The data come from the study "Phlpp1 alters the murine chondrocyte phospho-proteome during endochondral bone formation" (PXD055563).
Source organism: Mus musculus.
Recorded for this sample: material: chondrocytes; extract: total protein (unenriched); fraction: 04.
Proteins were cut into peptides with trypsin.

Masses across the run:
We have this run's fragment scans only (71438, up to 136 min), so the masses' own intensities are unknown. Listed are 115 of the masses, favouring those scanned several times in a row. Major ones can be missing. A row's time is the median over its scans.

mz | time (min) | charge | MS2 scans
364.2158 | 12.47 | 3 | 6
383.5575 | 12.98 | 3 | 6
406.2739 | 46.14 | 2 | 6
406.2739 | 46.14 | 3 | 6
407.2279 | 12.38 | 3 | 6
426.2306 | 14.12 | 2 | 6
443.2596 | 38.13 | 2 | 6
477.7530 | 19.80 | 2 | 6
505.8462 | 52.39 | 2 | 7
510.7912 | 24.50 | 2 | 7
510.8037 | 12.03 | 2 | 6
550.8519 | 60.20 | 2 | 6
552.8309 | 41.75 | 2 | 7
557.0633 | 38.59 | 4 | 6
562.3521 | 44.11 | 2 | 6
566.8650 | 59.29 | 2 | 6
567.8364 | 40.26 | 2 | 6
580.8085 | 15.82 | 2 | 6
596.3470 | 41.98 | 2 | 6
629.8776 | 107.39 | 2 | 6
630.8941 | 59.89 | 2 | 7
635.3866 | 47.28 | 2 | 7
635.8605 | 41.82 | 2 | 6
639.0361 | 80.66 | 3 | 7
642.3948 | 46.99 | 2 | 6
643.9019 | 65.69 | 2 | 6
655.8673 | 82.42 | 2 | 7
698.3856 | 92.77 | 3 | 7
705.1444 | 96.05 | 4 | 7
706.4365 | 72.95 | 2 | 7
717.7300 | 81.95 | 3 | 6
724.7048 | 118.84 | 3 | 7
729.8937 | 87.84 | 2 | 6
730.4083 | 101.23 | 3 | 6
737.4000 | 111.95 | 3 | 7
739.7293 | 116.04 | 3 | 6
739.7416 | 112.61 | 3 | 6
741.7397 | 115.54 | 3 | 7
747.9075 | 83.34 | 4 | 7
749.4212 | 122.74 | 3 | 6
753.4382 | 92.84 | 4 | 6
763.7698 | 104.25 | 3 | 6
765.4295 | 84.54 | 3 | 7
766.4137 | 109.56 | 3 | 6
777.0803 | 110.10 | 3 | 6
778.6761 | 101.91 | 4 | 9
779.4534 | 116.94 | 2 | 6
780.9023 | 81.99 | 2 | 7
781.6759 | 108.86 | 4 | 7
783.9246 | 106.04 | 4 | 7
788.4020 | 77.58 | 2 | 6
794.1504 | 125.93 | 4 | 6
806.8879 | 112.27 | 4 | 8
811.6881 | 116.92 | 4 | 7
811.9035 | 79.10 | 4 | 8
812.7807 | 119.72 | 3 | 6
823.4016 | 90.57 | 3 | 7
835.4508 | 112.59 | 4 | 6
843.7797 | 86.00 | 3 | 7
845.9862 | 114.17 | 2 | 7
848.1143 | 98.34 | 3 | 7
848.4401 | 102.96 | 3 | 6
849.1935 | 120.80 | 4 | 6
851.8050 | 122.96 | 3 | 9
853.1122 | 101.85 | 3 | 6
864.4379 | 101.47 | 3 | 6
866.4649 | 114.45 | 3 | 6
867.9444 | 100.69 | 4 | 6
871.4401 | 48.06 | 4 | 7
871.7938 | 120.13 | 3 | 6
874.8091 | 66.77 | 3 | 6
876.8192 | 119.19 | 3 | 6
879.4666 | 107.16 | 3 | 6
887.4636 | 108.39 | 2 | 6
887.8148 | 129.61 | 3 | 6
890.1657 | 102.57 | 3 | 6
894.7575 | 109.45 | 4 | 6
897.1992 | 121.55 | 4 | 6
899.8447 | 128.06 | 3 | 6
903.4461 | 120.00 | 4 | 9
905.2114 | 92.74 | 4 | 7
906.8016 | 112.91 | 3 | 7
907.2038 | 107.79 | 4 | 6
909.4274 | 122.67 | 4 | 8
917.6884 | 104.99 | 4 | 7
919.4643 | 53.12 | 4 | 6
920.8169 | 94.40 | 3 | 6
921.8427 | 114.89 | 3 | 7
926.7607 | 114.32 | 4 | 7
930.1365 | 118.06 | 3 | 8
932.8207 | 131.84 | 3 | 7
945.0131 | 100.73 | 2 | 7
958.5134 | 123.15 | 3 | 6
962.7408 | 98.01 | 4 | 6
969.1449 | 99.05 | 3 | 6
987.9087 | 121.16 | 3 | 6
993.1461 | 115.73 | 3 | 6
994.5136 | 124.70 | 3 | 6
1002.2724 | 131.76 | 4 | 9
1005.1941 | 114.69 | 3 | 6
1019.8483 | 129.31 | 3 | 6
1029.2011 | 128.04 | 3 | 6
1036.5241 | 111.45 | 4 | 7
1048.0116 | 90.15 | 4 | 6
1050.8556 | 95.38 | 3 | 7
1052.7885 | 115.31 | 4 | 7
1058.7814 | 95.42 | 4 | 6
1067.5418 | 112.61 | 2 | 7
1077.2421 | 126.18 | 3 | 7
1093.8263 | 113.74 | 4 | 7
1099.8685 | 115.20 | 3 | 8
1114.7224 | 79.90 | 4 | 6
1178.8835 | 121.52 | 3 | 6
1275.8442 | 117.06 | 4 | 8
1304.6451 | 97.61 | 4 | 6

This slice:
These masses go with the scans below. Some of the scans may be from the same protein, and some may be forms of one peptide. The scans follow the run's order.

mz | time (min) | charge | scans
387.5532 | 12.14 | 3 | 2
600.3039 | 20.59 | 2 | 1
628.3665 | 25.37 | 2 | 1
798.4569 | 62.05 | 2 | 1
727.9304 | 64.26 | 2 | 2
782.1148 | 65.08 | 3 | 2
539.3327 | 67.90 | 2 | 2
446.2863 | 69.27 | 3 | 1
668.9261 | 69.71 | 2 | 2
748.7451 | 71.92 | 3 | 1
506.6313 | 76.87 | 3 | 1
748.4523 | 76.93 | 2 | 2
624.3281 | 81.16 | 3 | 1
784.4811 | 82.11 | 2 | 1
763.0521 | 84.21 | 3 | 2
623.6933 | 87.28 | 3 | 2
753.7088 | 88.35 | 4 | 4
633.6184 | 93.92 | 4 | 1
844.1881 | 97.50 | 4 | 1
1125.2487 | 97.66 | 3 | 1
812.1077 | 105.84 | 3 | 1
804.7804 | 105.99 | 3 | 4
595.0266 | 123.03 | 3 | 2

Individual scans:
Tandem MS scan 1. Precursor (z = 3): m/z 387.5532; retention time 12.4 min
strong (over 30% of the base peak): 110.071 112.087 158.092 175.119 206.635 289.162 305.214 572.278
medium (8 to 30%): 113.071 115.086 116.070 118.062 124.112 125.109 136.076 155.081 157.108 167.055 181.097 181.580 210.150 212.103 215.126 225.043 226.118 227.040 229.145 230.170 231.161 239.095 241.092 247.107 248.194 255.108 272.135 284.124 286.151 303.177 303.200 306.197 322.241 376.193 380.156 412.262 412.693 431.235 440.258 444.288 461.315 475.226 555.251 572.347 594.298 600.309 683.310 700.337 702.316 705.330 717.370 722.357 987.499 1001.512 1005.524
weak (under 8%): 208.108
Labelled peaks: 112.087 (imm. R-17); 157.108 (y1-18); 158.092 (y1-17); 175.119 (y1); 231.161 (b1^2+); 272.135 (y2-17); 284.124 (internal PGE); 289.162 (y2); 305.214 (cleaved tag); 461.315 (b1); 475.226 (y4); 555.251 (y5-17); 572.278 (y5); 572.347 (b2-17); 683.310 (y6-17); 700.337 (y6)
Proposed peptides: {"(+304.21)-RQPGENR": 0.98}
From: Vacuolar protein sorting-associated protein 33A (Vps33a, Q9D2N9)

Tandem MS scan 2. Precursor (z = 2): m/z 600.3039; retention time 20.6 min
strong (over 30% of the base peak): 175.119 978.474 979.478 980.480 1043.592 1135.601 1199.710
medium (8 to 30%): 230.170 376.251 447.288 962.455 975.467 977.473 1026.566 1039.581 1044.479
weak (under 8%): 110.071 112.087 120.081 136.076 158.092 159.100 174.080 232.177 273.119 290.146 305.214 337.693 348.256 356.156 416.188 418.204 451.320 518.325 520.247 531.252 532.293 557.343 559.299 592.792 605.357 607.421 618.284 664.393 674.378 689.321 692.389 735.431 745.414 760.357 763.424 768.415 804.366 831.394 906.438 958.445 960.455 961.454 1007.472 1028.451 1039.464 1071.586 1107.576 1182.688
Labelled peaks: 112.087 (imm. R-17); 158.092 (y1-17); 175.119 (y1); 273.119 (y2-17); 290.146 (y2); 305.214 (cleaved tag); 348.256 (a1); 376.251 (b1); 447.288 (b2); 518.325 (b3); 531.252 (y5-64); 605.357 (b4); 618.284 (y6-64); 664.393 (a5); 674.378 (b5-18); 689.321 (y7-64); 692.389 (b5); 735.431 (a6); 745.414 (b6-18); 760.357 (y8-64); 763.424 (b6); 1007.472 (b8-18)
Proposed peptides: {"(+304.21)-AAASSAM(+15.99)DR": 0.99}
From: Cobl-like 1 (Cobll1, B1AZ26)

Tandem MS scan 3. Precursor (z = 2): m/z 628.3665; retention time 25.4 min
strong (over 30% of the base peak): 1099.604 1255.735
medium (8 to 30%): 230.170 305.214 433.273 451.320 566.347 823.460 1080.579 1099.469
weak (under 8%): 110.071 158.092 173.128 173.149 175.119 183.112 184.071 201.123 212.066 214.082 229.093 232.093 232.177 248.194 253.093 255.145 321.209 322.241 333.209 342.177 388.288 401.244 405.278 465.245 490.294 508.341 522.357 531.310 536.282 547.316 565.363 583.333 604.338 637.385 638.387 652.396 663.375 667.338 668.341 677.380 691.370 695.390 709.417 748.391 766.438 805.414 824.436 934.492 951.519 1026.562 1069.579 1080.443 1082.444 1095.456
Labelled peaks: 305.214 (cleaved tag); 405.278 (a1); 433.273 (b1); 451.320 (y1); 490.294 (b2); 508.341 (y2); 547.316 (b3); 565.363 (y3); 604.338 (b4); 652.396 (y4); 663.375 (a5); 691.370 (b5); 709.417 (y5); 748.391 (b6); 766.438 (y6); 805.414 (b7); 823.460 (y7)
Proposed peptides: {"(+304.21)-QGGGSGGK(+304.21)": 0.99}
From: Vacuolar protein sorting-associated protein 33A (Vps33a, Q9D2N9)

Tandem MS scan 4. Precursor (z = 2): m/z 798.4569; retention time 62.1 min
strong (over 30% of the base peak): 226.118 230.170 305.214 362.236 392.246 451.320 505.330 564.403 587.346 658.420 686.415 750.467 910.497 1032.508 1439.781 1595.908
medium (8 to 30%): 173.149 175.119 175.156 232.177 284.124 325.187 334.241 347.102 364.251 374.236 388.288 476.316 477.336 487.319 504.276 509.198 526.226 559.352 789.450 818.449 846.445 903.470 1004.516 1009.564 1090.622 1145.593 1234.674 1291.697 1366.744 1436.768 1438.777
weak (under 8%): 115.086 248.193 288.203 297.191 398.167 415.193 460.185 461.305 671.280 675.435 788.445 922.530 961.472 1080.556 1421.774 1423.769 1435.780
Labelled peaks: 305.214 (cleaved tag); 325.187 (internal PQV); 334.241 (a1); 347.102 (internal C(+57.02)GE); 362.236 (b1); 451.320 (y1); 460.185 (internal C(+57.02)GEL); 559.352 (a3); 564.403 (y2); 587.346 (b3); 658.420 (a4); 671.280 (internal PQVC(+57.02)GE); 675.435 (y3-18); 686.415 (b4); 750.467 (y4); 789.450 (prec-18^2+); 818.449 (a5); 846.445 (b5); 903.470 (b6); 910.497 (y5); 1004.516 (a7); 1009.564 (y6); 1032.508 (b7); 1145.593 (b8); 1234.674 (y8); 1595.908 (prec)
Proposed peptides: {"(+304.21)-GPQVC(+57.02)GELK(+304.21)": 0.99}
From: AHNAK nucleoprotein (Ahnak, E9Q616)

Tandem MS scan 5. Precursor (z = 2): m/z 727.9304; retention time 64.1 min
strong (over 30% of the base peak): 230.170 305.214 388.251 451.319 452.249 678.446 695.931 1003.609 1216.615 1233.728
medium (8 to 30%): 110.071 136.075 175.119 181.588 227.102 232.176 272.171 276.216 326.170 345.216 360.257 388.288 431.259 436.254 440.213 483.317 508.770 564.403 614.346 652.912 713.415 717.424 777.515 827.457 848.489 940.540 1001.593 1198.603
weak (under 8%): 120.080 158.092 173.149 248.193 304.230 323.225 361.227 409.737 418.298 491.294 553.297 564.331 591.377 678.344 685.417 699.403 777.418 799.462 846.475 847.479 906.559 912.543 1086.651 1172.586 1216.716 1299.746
Labelled peaks: 305.214 (cleaved tag); 326.170 (internal PEV); 440.213 (internal PEVN); 451.319 (y1); 452.249 (b1); 553.297 (internal PEVNI); 564.403 (y2); 614.346 (b3-64); 678.344 (b3); 678.446 (y3); 695.931 (prec-64^2+); 713.415 (b4-64); 777.418 (b4); 777.515 (y4); 827.457 (b5-64); 906.559 (y5); 940.540 (b6-64); 1003.609 (y6)
Proposed peptides: {"(+304.21)-M(+15.99)PEVNIK(+304.21)": 0.99}
From: AHNAK nucleoprotein (Ahnak, E9Q616)

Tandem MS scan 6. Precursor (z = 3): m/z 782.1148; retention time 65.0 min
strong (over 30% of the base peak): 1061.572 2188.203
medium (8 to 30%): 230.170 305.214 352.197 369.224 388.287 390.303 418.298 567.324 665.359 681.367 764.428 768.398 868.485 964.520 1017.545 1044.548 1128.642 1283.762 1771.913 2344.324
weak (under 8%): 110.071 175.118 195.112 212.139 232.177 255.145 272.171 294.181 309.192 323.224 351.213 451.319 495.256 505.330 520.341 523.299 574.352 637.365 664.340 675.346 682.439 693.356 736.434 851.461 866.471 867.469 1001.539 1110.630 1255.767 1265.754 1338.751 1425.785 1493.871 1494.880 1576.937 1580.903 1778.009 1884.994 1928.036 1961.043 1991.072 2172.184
Labelled peaks: 175.118 (y1); 195.112 (internal PP); 255.145 (y2-17); 272.171 (y2); 294.181 (internal PPV); 305.214 (cleaved tag); 351.213 (y3-18); 352.197 (y3-17); 369.224 (y3); 390.303 (a1); 418.298 (b1); 495.256 (internal PPVSN); 505.330 (b2); 520.341 (internal SK(+304.21)); 567.324 (y5); 637.365 (a3); 664.340 (y6-17); 665.359 (b3); 681.367 (y6); 736.434 (a4); 764.428 (b4); 768.398 (y7); 851.461 (b5); 867.469 (y8); 964.520 (y9); 1044.548 (y10-17); 1061.572 (y10); 1255.767 (a6); 1265.754 (b6-18); 1283.762 (b6); 1493.871 (y11); 1494.880 (y11 isotope); 1576.937 (b9); 1580.903 (y12); 1778.009 (b11); 2344.324 (prec)
Proposed peptides: {"(+304.21)-ISC(+57.02)VSK(+304.21)PPVSNPTPPR": 0.99}
From: Dual specificity mitogen-activated protein kinase kinase 3 (Map2k3, O09110)

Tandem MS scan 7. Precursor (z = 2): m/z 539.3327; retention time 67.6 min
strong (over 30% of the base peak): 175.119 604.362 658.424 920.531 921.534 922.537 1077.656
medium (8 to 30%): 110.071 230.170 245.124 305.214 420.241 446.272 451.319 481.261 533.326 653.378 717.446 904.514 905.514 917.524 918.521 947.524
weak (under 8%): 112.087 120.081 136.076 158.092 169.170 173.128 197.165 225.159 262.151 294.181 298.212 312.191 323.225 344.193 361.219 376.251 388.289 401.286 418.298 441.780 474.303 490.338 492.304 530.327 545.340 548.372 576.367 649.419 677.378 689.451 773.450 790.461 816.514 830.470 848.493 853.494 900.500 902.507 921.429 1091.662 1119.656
Labelled peaks: 112.087 (imm. R-17); 158.092 (y1-17); 175.119 (y1); 245.124 (y2-17); 262.151 (y2); 298.212 (internal LAL); 305.214 (cleaved tag); 344.193 (y3-17); 361.219 (y3); 420.241 (b1); 474.303 (y4); 530.327 (prec-18^2+); 533.326 (b2); 545.340 (y5); 576.367 (a3); 604.362 (b3); 658.424 (y6); 689.451 (a4); 717.446 (b4); 816.514 (b5); 1077.656 (prec)
Proposed peptides: {"(+304.21)-DLALVSR": 0.99}
From: Integrator complex subunit 3 (Ints3, Q7TPD0)

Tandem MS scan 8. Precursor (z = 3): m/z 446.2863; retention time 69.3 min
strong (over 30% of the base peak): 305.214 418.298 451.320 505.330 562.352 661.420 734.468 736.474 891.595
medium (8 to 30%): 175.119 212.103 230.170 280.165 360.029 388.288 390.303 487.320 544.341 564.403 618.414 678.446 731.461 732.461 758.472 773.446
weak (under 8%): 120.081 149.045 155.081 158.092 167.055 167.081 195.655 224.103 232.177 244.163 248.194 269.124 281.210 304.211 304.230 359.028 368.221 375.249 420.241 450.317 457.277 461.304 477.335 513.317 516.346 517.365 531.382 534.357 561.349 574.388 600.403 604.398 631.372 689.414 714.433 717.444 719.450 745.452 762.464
Labelled peaks: 155.081 (internal GP); 212.103 (internal PN); 269.124 (internal GPN); 305.214 (cleaved tag); 390.303 (a1); 418.298 (b1); 451.320 (y1); 477.335 (a2); 487.320 (b2-18); 505.330 (b2); 534.357 (a3); 544.341 (b3-18); 562.352 (b3); 564.403 (y2); 661.420 (y3-17); 678.446 (y3); 745.452 (a5); 758.472 (y4-17); 773.446 (b5)
Proposed peptides: {"(+304.21)-LSGPNLK(+304.21)": 0.98}
From: AHNAK nucleoprotein (Ahnak, E9Q616)

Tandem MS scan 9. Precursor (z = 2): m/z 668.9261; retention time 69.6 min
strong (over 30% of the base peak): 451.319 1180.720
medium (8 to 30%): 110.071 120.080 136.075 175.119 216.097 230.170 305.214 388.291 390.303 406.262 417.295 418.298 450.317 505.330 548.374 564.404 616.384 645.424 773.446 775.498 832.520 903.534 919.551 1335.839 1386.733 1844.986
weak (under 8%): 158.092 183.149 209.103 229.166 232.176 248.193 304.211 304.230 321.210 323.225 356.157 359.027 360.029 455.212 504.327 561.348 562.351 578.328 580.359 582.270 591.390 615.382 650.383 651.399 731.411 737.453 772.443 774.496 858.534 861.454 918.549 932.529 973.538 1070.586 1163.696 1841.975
The same neutral mass as scan 8, at another charge and at about the same time. Recurring here: scan 8's b1, b2, b3, b5, y1 and y2.
Labelled peaks: 305.214 (cleaved tag); 356.157 (internal SGPN); 390.303 (a1); 418.298 (b1); 451.319 (y1); 505.330 (b2); 562.351 (b3); 564.404 (y2); 773.446 (b5); 775.498 (y4); 832.520 (y5); 919.551 (y6)
Proposed peptides: {"(+304.21)-LSGPNLK(+304.21)": 0.95}
From: AHNAK nucleoprotein (Ahnak, E9Q616)

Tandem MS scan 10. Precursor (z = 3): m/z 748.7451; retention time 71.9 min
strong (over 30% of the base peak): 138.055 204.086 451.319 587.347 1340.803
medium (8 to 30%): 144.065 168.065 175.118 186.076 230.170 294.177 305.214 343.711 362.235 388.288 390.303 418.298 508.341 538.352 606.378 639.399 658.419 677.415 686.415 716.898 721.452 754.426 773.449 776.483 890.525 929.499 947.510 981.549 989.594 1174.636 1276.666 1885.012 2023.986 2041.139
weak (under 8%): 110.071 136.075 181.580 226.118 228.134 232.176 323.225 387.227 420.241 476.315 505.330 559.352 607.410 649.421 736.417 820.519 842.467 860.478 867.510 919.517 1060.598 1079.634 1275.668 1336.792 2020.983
Labelled peaks: 138.055 (HexNAc fragment oxonium); 144.065 (HexNAc fragment oxonium); 168.065 (HexNAc-2H2O oxonium); 186.076 (HexNAc-H2O oxonium); 204.086 (HexNAc oxonium); 226.118 (internal PQ); 228.134 (internal QV); 305.214 (cleaved tag); 362.235 (b1); 451.319 (y1); 538.352 (y2); 559.352 (a3); 587.347 (b3); 639.399 (y3); 658.419 (a4); 686.415 (b4); 736.417 (y4-18); 754.426 (y4); 773.449 (b5); 842.467 (b6-18); 860.478 (b6); 867.510 (y5); 919.517 (a7); 929.499 (b7-18); 947.510 (b7); 981.549 (y6); 1060.598 (b8); 1174.636 (b9); 2041.139 (Y0)
Proposed peptides: {"(+304.21)-GPQVSSSLNLDTSK(+304.21), carrying O-linked sugar of composition HexNAc1 (+203.079 Da) at an undetermined site": 0.90}
From: AHNAK nucleoprotein (Ahnak, E9Q616)

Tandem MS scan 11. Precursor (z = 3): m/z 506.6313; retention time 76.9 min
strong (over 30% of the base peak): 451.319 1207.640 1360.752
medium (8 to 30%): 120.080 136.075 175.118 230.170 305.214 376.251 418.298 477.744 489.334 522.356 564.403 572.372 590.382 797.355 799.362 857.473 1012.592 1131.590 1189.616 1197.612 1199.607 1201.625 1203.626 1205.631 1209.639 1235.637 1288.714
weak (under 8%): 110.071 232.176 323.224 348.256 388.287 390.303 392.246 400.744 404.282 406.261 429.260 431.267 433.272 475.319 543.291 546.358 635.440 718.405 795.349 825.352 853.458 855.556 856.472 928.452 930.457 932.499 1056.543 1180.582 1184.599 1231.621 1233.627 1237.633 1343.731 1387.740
Labelled peaks: 305.214 (cleaved tag); 390.303 (a1); 400.744 (y4^2+); 418.298 (b1); 451.319 (y1); 475.319 (b2); 564.403 (y2); 718.405 (b5)
Proposed peptides: {"(+304.21)-LGGGEVDLK(+304.21) and a sodium ion in place of a proton (+21.982 Da), position not fixed by the fragments": 0.40}
From: AHNAK nucleoprotein (Ahnak, E9Q616), if the peptide is right

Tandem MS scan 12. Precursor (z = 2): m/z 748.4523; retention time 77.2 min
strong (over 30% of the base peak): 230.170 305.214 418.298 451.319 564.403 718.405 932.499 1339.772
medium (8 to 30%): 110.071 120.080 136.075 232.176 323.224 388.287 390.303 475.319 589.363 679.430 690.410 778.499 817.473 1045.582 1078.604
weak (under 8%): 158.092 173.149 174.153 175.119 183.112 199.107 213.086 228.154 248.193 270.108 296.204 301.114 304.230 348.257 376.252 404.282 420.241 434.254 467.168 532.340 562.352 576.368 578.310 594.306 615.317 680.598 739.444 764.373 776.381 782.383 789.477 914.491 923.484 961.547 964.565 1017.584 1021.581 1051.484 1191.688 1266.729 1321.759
Labelled peaks: 301.114 (internal GGGE); 305.214 (cleaved tag); 390.303 (a1); 418.298 (b1); 451.319 (y1); 475.319 (b2); 532.340 (b3); 564.403 (y2); 589.363 (b4); 679.430 (y3); 690.410 (a5); 718.405 (b5); 739.444 (prec-18^2+); 778.499 (y4); 789.477 (a6); 817.473 (b6); 914.491 (b7-18); 932.499 (b7); 964.565 (y6); 1017.584 (a8); 1021.581 (y7); 1045.582 (b8); 1078.604 (y8)
Proposed peptides: {"(+304.21)-LGGGEVDLK(+304.21)": 0.99}
From: AHNAK nucleoprotein (Ahnak, E9Q616)

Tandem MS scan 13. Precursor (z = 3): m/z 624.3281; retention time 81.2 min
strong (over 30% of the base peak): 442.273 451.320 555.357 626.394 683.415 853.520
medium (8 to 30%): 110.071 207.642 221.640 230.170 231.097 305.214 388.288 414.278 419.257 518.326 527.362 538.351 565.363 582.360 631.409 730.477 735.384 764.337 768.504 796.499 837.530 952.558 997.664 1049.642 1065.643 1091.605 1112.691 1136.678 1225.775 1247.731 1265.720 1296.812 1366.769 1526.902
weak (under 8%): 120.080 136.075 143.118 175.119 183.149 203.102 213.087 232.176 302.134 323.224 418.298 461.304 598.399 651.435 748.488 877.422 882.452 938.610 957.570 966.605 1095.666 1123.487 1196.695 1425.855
Labelled peaks: 305.214 (cleaved tag); 419.257 (b1); 451.320 (y1); 538.351 (y2); 651.435 (y3); 730.477 (y4-18); 748.488 (y4); 764.337 (b4); 877.422 (b5); 1123.487 (b7)
Proposed peptides: {"(+304.21)-NDDDIMDPISK(+304.21)": 0.90}
From: Serine/threonine-protein phosphatase 4 regulatory subunit 3A (Ppp4r3a, Q6P2K6)
Likely co-fragmented peptide: (+304.21)-HLAGLGLTEAIDK(+304.21)NK(+304.21), 4+, precursor 623.88. Ions: 555.357 (b2); 565.363 (y2); 626.394 (b3); 683.415 (b4); 796.499 (b5); 853.520 (b6); 966.605 (b7); 997.664 (y3); 1112.691 (y4); 1196.695 (b9); 1225.775 (y5); 1296.812 (y6); 1425.855 (y7); 1526.902 (y8)

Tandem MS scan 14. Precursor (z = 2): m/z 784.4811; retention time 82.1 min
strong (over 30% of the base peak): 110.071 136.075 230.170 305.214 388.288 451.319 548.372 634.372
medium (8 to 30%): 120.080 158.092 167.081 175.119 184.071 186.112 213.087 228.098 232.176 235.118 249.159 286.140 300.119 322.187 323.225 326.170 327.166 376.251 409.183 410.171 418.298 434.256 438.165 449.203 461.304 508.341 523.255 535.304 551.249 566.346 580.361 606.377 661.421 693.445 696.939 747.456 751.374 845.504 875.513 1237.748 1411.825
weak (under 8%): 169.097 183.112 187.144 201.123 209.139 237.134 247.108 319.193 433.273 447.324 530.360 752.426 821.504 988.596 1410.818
Labelled peaks: 305.214 (cleaved tag); 434.256 (b1); 451.319 (y1); 535.304 (b2); 580.361 (y2); 606.377 (a3); 634.372 (b3); 693.445 (y3); 747.456 (b4); 821.504 (y4); 875.513 (b5); 988.596 (b6)
Proposed peptides: {"(+304.21)-ETVLQLEK(+304.21)": 0.99}
From: Centromere protein H (Cenph, Q9QYM8)

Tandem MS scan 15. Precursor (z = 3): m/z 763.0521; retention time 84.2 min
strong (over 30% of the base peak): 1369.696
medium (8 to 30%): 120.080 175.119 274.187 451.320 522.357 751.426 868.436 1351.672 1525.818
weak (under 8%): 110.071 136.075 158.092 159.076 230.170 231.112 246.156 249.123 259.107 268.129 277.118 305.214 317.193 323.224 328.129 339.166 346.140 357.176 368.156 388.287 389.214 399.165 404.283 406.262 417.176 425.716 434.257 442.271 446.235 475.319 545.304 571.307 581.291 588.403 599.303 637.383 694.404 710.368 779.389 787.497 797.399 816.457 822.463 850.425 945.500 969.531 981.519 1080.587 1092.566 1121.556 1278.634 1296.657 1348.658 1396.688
Labelled peaks: 120.080 (imm. F); 249.123 (a2); 259.107 (b2-18); 277.118 (b2); 305.214 (cleaved tag); 346.140 (b3-18); 357.176 (internal APST); 417.176 (b4-18); 451.320 (y1); 522.357 (y2); 599.303 (internal PTGTLE); 637.383 (y3); 694.404 (y4); 751.426 (y5); 822.463 (y6); 969.531 (y7)
Proposed peptides: {"EFSAPSTPTGTLEFAGGDAK(+304.21)": 0.90}
From: AHNAK nucleoprotein (Ahnak, E9Q616)

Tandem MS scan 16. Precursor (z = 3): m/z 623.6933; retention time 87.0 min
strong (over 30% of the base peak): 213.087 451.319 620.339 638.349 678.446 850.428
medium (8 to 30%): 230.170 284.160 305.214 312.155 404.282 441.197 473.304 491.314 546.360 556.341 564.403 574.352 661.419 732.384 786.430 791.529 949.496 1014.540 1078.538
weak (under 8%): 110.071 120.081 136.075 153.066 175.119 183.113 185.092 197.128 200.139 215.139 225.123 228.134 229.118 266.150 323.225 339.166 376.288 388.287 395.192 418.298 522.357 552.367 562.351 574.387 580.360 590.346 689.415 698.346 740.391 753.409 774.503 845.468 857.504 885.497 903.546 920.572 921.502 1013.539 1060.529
Labelled peaks: 185.092 (internal PD-28); 200.139 (internal LN-28); 213.087 (internal PD); 228.134 (internal LN); 229.118 (internal VE); 305.214 (cleaved tag); 312.155 (internal PDV); 376.288 (a1); 404.282 (b1); 441.197 (internal PDVE); 451.319 (y1); 473.304 (b2-18); 491.314 (b2); 564.403 (y2); 574.352 (b3-64); 620.339 (b3-18); 638.349 (b3); 661.419 (y3-17); 678.446 (y3); 774.503 (y4-17); 786.430 (b5-64); 791.529 (y4); 850.428 (b5); 885.497 (b6-64); 903.546 (y5-17); 920.572 (y5); 921.502 (a6); 949.496 (b6); 1014.540 (b7-64); 1060.529 (b7-18); 1078.538 (b7)
Proposed peptides: {"(+304.21)-VSM(+15.99)PDVELNLK(+304.21)": 0.99}
From: AHNAK nucleoprotein (Ahnak, E9Q616)

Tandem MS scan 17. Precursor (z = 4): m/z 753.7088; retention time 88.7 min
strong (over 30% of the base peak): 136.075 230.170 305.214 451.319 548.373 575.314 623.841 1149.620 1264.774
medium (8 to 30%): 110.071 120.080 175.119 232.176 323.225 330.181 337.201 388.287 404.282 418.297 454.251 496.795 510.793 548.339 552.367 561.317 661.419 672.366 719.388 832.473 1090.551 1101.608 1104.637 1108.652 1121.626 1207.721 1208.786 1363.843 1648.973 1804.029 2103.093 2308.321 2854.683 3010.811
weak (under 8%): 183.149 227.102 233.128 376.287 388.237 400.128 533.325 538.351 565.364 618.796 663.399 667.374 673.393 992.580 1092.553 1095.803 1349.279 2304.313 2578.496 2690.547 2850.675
Labelled peaks: 305.214 (cleaved tag); 376.287 (a1); 404.282 (b1); 451.319 (y1); 533.325 (b2); 548.373 (y2); 661.419 (internal DIK(+304.21)); 663.399 (y3); 719.388 (b4); 832.473 (b5); 1208.786 (y5); 1264.774 (b6); 1363.843 (b7); 1648.973 (y9); 1804.029 (b11)
Proposed peptides: {"(+304.21)-VEGEIK(+304.21)VPEVDIK(+304.21)DPK(+304.21)": 0.99}
From: AHNAK nucleoprotein (Ahnak, E9Q616)

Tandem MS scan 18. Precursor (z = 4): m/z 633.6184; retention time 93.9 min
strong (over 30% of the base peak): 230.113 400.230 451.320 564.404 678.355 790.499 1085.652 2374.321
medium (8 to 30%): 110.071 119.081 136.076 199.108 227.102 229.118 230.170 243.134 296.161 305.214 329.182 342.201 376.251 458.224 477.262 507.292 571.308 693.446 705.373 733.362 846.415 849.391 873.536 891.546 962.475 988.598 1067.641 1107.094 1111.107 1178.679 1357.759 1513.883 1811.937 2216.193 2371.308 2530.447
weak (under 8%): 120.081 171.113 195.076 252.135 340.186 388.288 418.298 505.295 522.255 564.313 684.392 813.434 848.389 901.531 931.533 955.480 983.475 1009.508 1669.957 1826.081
Labelled peaks: 305.214 (cleaved tag); 451.320 (y1); 477.262 (b2); 505.295 (y8^3+); 564.404 (y2); 705.373 (b4); 1513.883 (y8)
Proposed peptides: {"(+304.21)-GDLDISIPK(+304.21)PEGDLK(+304.21) with a sodium ion in place of a proton (+21.982 Da); the site is not settled": 0.40}
From: AHNAK nucleoprotein (Ahnak, E9Q616), if the peptide is right

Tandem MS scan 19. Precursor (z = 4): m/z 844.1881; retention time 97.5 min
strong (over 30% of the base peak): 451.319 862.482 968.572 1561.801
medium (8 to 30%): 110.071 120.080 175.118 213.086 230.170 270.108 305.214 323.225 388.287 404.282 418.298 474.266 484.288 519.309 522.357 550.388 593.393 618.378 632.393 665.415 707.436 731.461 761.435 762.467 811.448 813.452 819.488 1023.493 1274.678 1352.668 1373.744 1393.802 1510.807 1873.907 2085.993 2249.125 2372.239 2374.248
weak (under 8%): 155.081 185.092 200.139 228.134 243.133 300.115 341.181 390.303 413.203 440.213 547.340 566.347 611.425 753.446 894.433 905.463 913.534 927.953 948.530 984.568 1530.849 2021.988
Labelled peaks: 110.071 (imm. H); 155.081 (internal GP); 185.092 (internal PS); 200.139 (internal IN-28); 213.086 (internal PD); 228.134 (internal IN); 243.133 (internal LE); 270.108 (internal GPD); 305.214 (cleaved tag); 404.282 (b1); 413.203 (internal PSLD); 440.213 (internal PDIN); 451.319 (y1); 519.309 (b2); 550.388 (y2); 632.393 (b3); 665.415 (y3); 761.435 (b4); 762.467 (y4); 819.488 (y5); 862.482 (b5); 948.530 (y6); 1274.678 (b9); 1373.744 (b10); 1510.807 (b11); 1873.907 (b14); 2021.988 (b16-64); 2085.993 (b16); 2249.125 (b18-64)
Proposed peptides: {"(+304.21)-VDLETPSLDVHM(+15.99)ESPDINIEGPDVK(+304.21)": 0.99}
From: AHNAK nucleoprotein (Ahnak, E9Q616)

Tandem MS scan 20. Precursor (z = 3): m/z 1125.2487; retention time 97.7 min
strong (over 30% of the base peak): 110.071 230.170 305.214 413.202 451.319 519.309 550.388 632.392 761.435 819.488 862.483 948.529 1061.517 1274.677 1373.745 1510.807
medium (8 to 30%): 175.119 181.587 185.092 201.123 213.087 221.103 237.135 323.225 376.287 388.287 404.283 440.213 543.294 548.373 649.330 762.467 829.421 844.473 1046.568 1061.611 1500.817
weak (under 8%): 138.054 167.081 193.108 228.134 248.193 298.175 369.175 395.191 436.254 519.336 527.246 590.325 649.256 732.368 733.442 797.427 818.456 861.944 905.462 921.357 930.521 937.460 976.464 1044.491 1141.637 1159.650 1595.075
Same neutral mass as scan 19, in a different charge state and at about the same time. The peaks in common include scan 19's b9, b10, b11, y1, y2, y4, y5 and y6.
Labelled peaks: 110.071 (imm. H); 167.081 (internal PS-18); 185.092 (internal PS); 201.123 (internal SL); 213.087 (internal PD); 228.134 (internal IN); 237.135 (internal VH); 298.175 (internal PSL); 305.214 (cleaved tag); 369.175 (internal GPDV); 376.287 (a1); 404.283 (b1); 413.202 (internal PSLD); 440.213 (internal PDIN); 451.319 (y1); 519.309 (b2); 550.388 (y2); 632.392 (b3); 649.330 (internal PSLDVH); 733.442 (a4); 761.435 (b4); 762.467 (y4); 819.488 (y5); 829.421 (b12^2+); 844.473 (b5-18); 862.483 (b5); 930.521 (y6-18); 937.460 (b14^2+); 948.529 (y6); 1046.568 (b7); 1061.611 (y7); 1141.637 (b8-18); 1159.650 (b8); 1274.677 (b9); 1373.745 (b10); 1500.817 (y11); 1510.807 (b11)
Proposed peptides: {"(+304.21)-VDLETPSLDVHM(+15.99)ESPDINIEGPDVK(+304.21)": 0.99}
From: AHNAK nucleoprotein (Ahnak, E9Q616)

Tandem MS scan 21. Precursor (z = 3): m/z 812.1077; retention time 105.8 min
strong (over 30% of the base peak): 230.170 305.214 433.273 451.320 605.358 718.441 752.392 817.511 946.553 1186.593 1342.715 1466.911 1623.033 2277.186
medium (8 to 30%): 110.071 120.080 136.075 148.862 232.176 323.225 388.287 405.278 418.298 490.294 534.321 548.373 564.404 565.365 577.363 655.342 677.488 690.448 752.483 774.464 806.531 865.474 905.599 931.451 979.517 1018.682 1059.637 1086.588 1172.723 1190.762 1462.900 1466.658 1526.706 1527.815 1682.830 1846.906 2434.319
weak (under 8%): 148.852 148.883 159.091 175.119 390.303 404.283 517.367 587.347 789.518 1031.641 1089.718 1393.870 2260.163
Labelled peaks: 120.080 (imm. F); 305.214 (cleaved tag); 405.278 (a1); 433.273 (b1); 451.320 (y1); 490.294 (b2); 564.404 (y2); 752.392 (b4); 752.483 (y4); 865.474 (b5); 979.517 (b6); 1342.715 (y10); 1682.830 (b13); 2434.319 (prec)
Proposed peptides: {"(+304.21)-QGFDLNIPGGEIDTSLK(+304.21) with a sodium ion in place of a proton (+21.982 Da) (unlocalised)": 0.90}
From: AHNAK nucleoprotein (Ahnak, E9Q616)

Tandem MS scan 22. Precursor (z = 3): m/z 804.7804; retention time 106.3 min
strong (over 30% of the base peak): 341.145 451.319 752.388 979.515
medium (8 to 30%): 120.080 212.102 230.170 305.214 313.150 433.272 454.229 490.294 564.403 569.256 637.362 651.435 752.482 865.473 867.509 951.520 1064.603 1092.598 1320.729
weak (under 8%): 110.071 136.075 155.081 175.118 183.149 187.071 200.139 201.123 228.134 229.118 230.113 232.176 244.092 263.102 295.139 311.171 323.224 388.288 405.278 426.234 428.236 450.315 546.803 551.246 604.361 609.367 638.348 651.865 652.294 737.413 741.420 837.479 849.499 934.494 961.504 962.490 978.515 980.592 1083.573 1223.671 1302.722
Against scan 21, this peptide measures about 21.98 Da lighter. Recurring here: that scan's b1, b2, b4, b5, b6, y1, y2 and y4. Moved by the same mass: that scan's y10 to 1320.729.
Labelled peaks: 120.080 (imm. F); 155.081 (internal PG); 187.071 (internal GE); 200.139 (internal LN-28); 201.123 (internal SL); 212.102 (internal PGG); 228.134 (internal LN); 229.118 (internal DL); 244.092 (internal GGE); 263.102 (internal FD); 305.214 (cleaved tag); 341.145 (internal PGGE); 405.278 (a1); 433.272 (b1); 451.319 (y1); 454.229 (internal PGGEI); 490.294 (b2); 546.803 (y7-17^2+); 564.403 (y2); 569.256 (internal PGGEID); 609.367 (a3); 637.362 (b3); 651.435 (y3); 651.865 (y10-18^2+); 752.388 (b4); 752.482 (y4); 837.479 (a5); 849.499 (y5-18); 865.473 (b5); 867.509 (y5); 951.520 (a6); 961.504 (b6-18); 962.490 (b6-17); 979.515 (b6); 980.592 (y6); 1064.603 (a7); 1092.598 (b7); 1223.671 (y9); 1302.722 (y10-18); 1320.729 (y10)
Proposed peptides: {"(+304.21)-QGFDLNIPGGEIDTSLK(+304.21)": 0.99}
From: AHNAK nucleoprotein (Ahnak, E9Q616)

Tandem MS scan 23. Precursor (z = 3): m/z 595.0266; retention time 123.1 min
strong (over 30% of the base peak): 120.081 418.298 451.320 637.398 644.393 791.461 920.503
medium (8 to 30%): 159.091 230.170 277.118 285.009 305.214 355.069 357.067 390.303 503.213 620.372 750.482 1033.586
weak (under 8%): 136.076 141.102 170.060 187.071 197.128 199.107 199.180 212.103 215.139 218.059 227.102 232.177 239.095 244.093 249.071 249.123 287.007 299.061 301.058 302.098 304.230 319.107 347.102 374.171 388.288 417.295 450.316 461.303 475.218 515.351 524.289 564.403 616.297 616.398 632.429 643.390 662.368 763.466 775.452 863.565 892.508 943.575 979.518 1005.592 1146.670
Labelled peaks: 120.081 (imm. F); 159.091 (imm. W); 199.107 (internal PE-28); 227.102 (internal PE); 249.123 (internal EF-28); 277.118 (internal EF); 305.214 (cleaved tag); 374.171 (internal PEF); 390.303 (a1); 418.298 (b1); 451.320 (y1); 503.213 (internal PEFE); 515.351 (b2); 616.297 (internal PEFEL); 616.398 (a3); 620.372 (y2-17); 637.398 (y2); 644.393 (b3); 750.482 (y3); 763.466 (a4); 791.461 (b4); 863.565 (y4); 892.508 (a5); 920.503 (b5); 1005.592 (a6); 1033.586 (b6); 1146.670 (b7)
Proposed peptides: {"(+304.21)-IPEFELLWK(+304.21)": 0.99}
From: Integrator complex subunit 3 (Ints3, Q7TPD0)

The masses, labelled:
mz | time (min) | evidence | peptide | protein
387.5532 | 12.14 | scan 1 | (+304.21)-RQPGENR | Vps33a
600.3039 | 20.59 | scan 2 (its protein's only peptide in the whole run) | (+304.21)-AAASSAM(+15.99)DR | Cobll1 (rests on one peptide)
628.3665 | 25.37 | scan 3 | (+304.21)-QGGGSGGK(+304.21) | Vps33a
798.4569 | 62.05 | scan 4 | (+304.21)-GPQVC(+57.02)GELK(+304.21) | Ahnak
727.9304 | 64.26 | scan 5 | (+304.21)-M(+15.99)PEVNIK(+304.21) | Ahnak
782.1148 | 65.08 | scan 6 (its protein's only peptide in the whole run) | (+304.21)-ISC(+57.02)VSK(+304.21)PPVSNPTPPR | Map2k3 (rests on one peptide)
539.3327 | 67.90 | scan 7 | (+304.21)-DLALVSR | Ints3
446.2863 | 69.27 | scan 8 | (+304.21)-LSGPNLK(+304.21) | Ahnak
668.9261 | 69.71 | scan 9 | (+304.21)-LSGPNLK(+304.21) | Ahnak
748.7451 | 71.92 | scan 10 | (+304.21)-GPQVSSSLNLDTSK(+304.21), carrying O-linked sugar of composition HexNAc1 (+203.079 Da) at an undetermined site | Ahnak
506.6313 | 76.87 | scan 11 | (+304.21)-LGGGEVDLK(+304.21) + a sodium ion in place of a proton (+21.982 Da) (site open) (only a guess) | Ahnak, if the peptide is right
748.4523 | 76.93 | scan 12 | (+304.21)-LGGGEVDLK(+304.21) | Ahnak
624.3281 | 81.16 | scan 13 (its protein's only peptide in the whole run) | (+304.21)-NDDDIMDPISK(+304.21) | Ppp4r3a (rests on one peptide)
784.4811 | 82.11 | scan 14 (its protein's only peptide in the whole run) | (+304.21)-ETVLQLEK(+304.21) | Cenph (rests on one peptide)
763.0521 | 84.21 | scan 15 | EFSAPSTPTGTLEFAGGDAK(+304.21) | Ahnak
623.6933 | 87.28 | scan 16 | (+304.21)-VSM(+15.99)PDVELNLK(+304.21) | Ahnak
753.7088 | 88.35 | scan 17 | (+304.21)-VEGEIK(+304.21)VPEVDIK(+304.21)DPK(+304.21) | Ahnak
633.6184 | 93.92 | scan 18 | (+304.21)-GDLDISIPK(+304.21)PEGDLK(+304.21) with a sodium ion in place of a proton (+21.982 Da) (unlocalised) (only a guess) | Ahnak, if the peptide is right
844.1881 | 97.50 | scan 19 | (+304.21)-VDLETPSLDVHM(+15.99)ESPDINIEGPDVK(+304.21) | Ahnak
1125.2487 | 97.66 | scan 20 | (+304.21)-VDLETPSLDVHM(+15.99)ESPDINIEGPDVK(+304.21) | Ahnak
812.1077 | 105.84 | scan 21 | (+304.21)-QGFDLNIPGGEIDTSLK(+304.21) plus a sodium ion in place of a proton (+21.982 Da), site not determined | Ahnak
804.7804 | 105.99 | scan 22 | (+304.21)-QGFDLNIPGGEIDTSLK(+304.21) | Ahnak
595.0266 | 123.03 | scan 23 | (+304.21)-IPEFELLWK(+304.21) | Ints3

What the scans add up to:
- Scans 1 and 3: 2 peptides of Vacuolar protein sorting-associated protein 33A (Vps33a, Q9D2N9). These scans cover residues 273-280 and 539-545 of its 598 residues.
- Scans 4, 5, 8, 9, 10, 12, 15, 16, 17, 19, 20, 21 and 22: 10 peptides of AHNAK nucleoprotein (Ahnak, E9Q616). These scans cover residues 2937-2943, 3143-3153, 3552-3567, 4677-4683, 4715-4723, 4727-4751, 4820-4836, 5206-5214, 5372-5385 and 5561-5580 of its 5656 residues. Scans 11 and 18 may belong here too.
- Scans 7 and 23: 2 peptides of Integrator complex subunit 3 (Ints3, Q7TPD0). These scans cover residues 109-115 and 263-271 of its 1041 residues.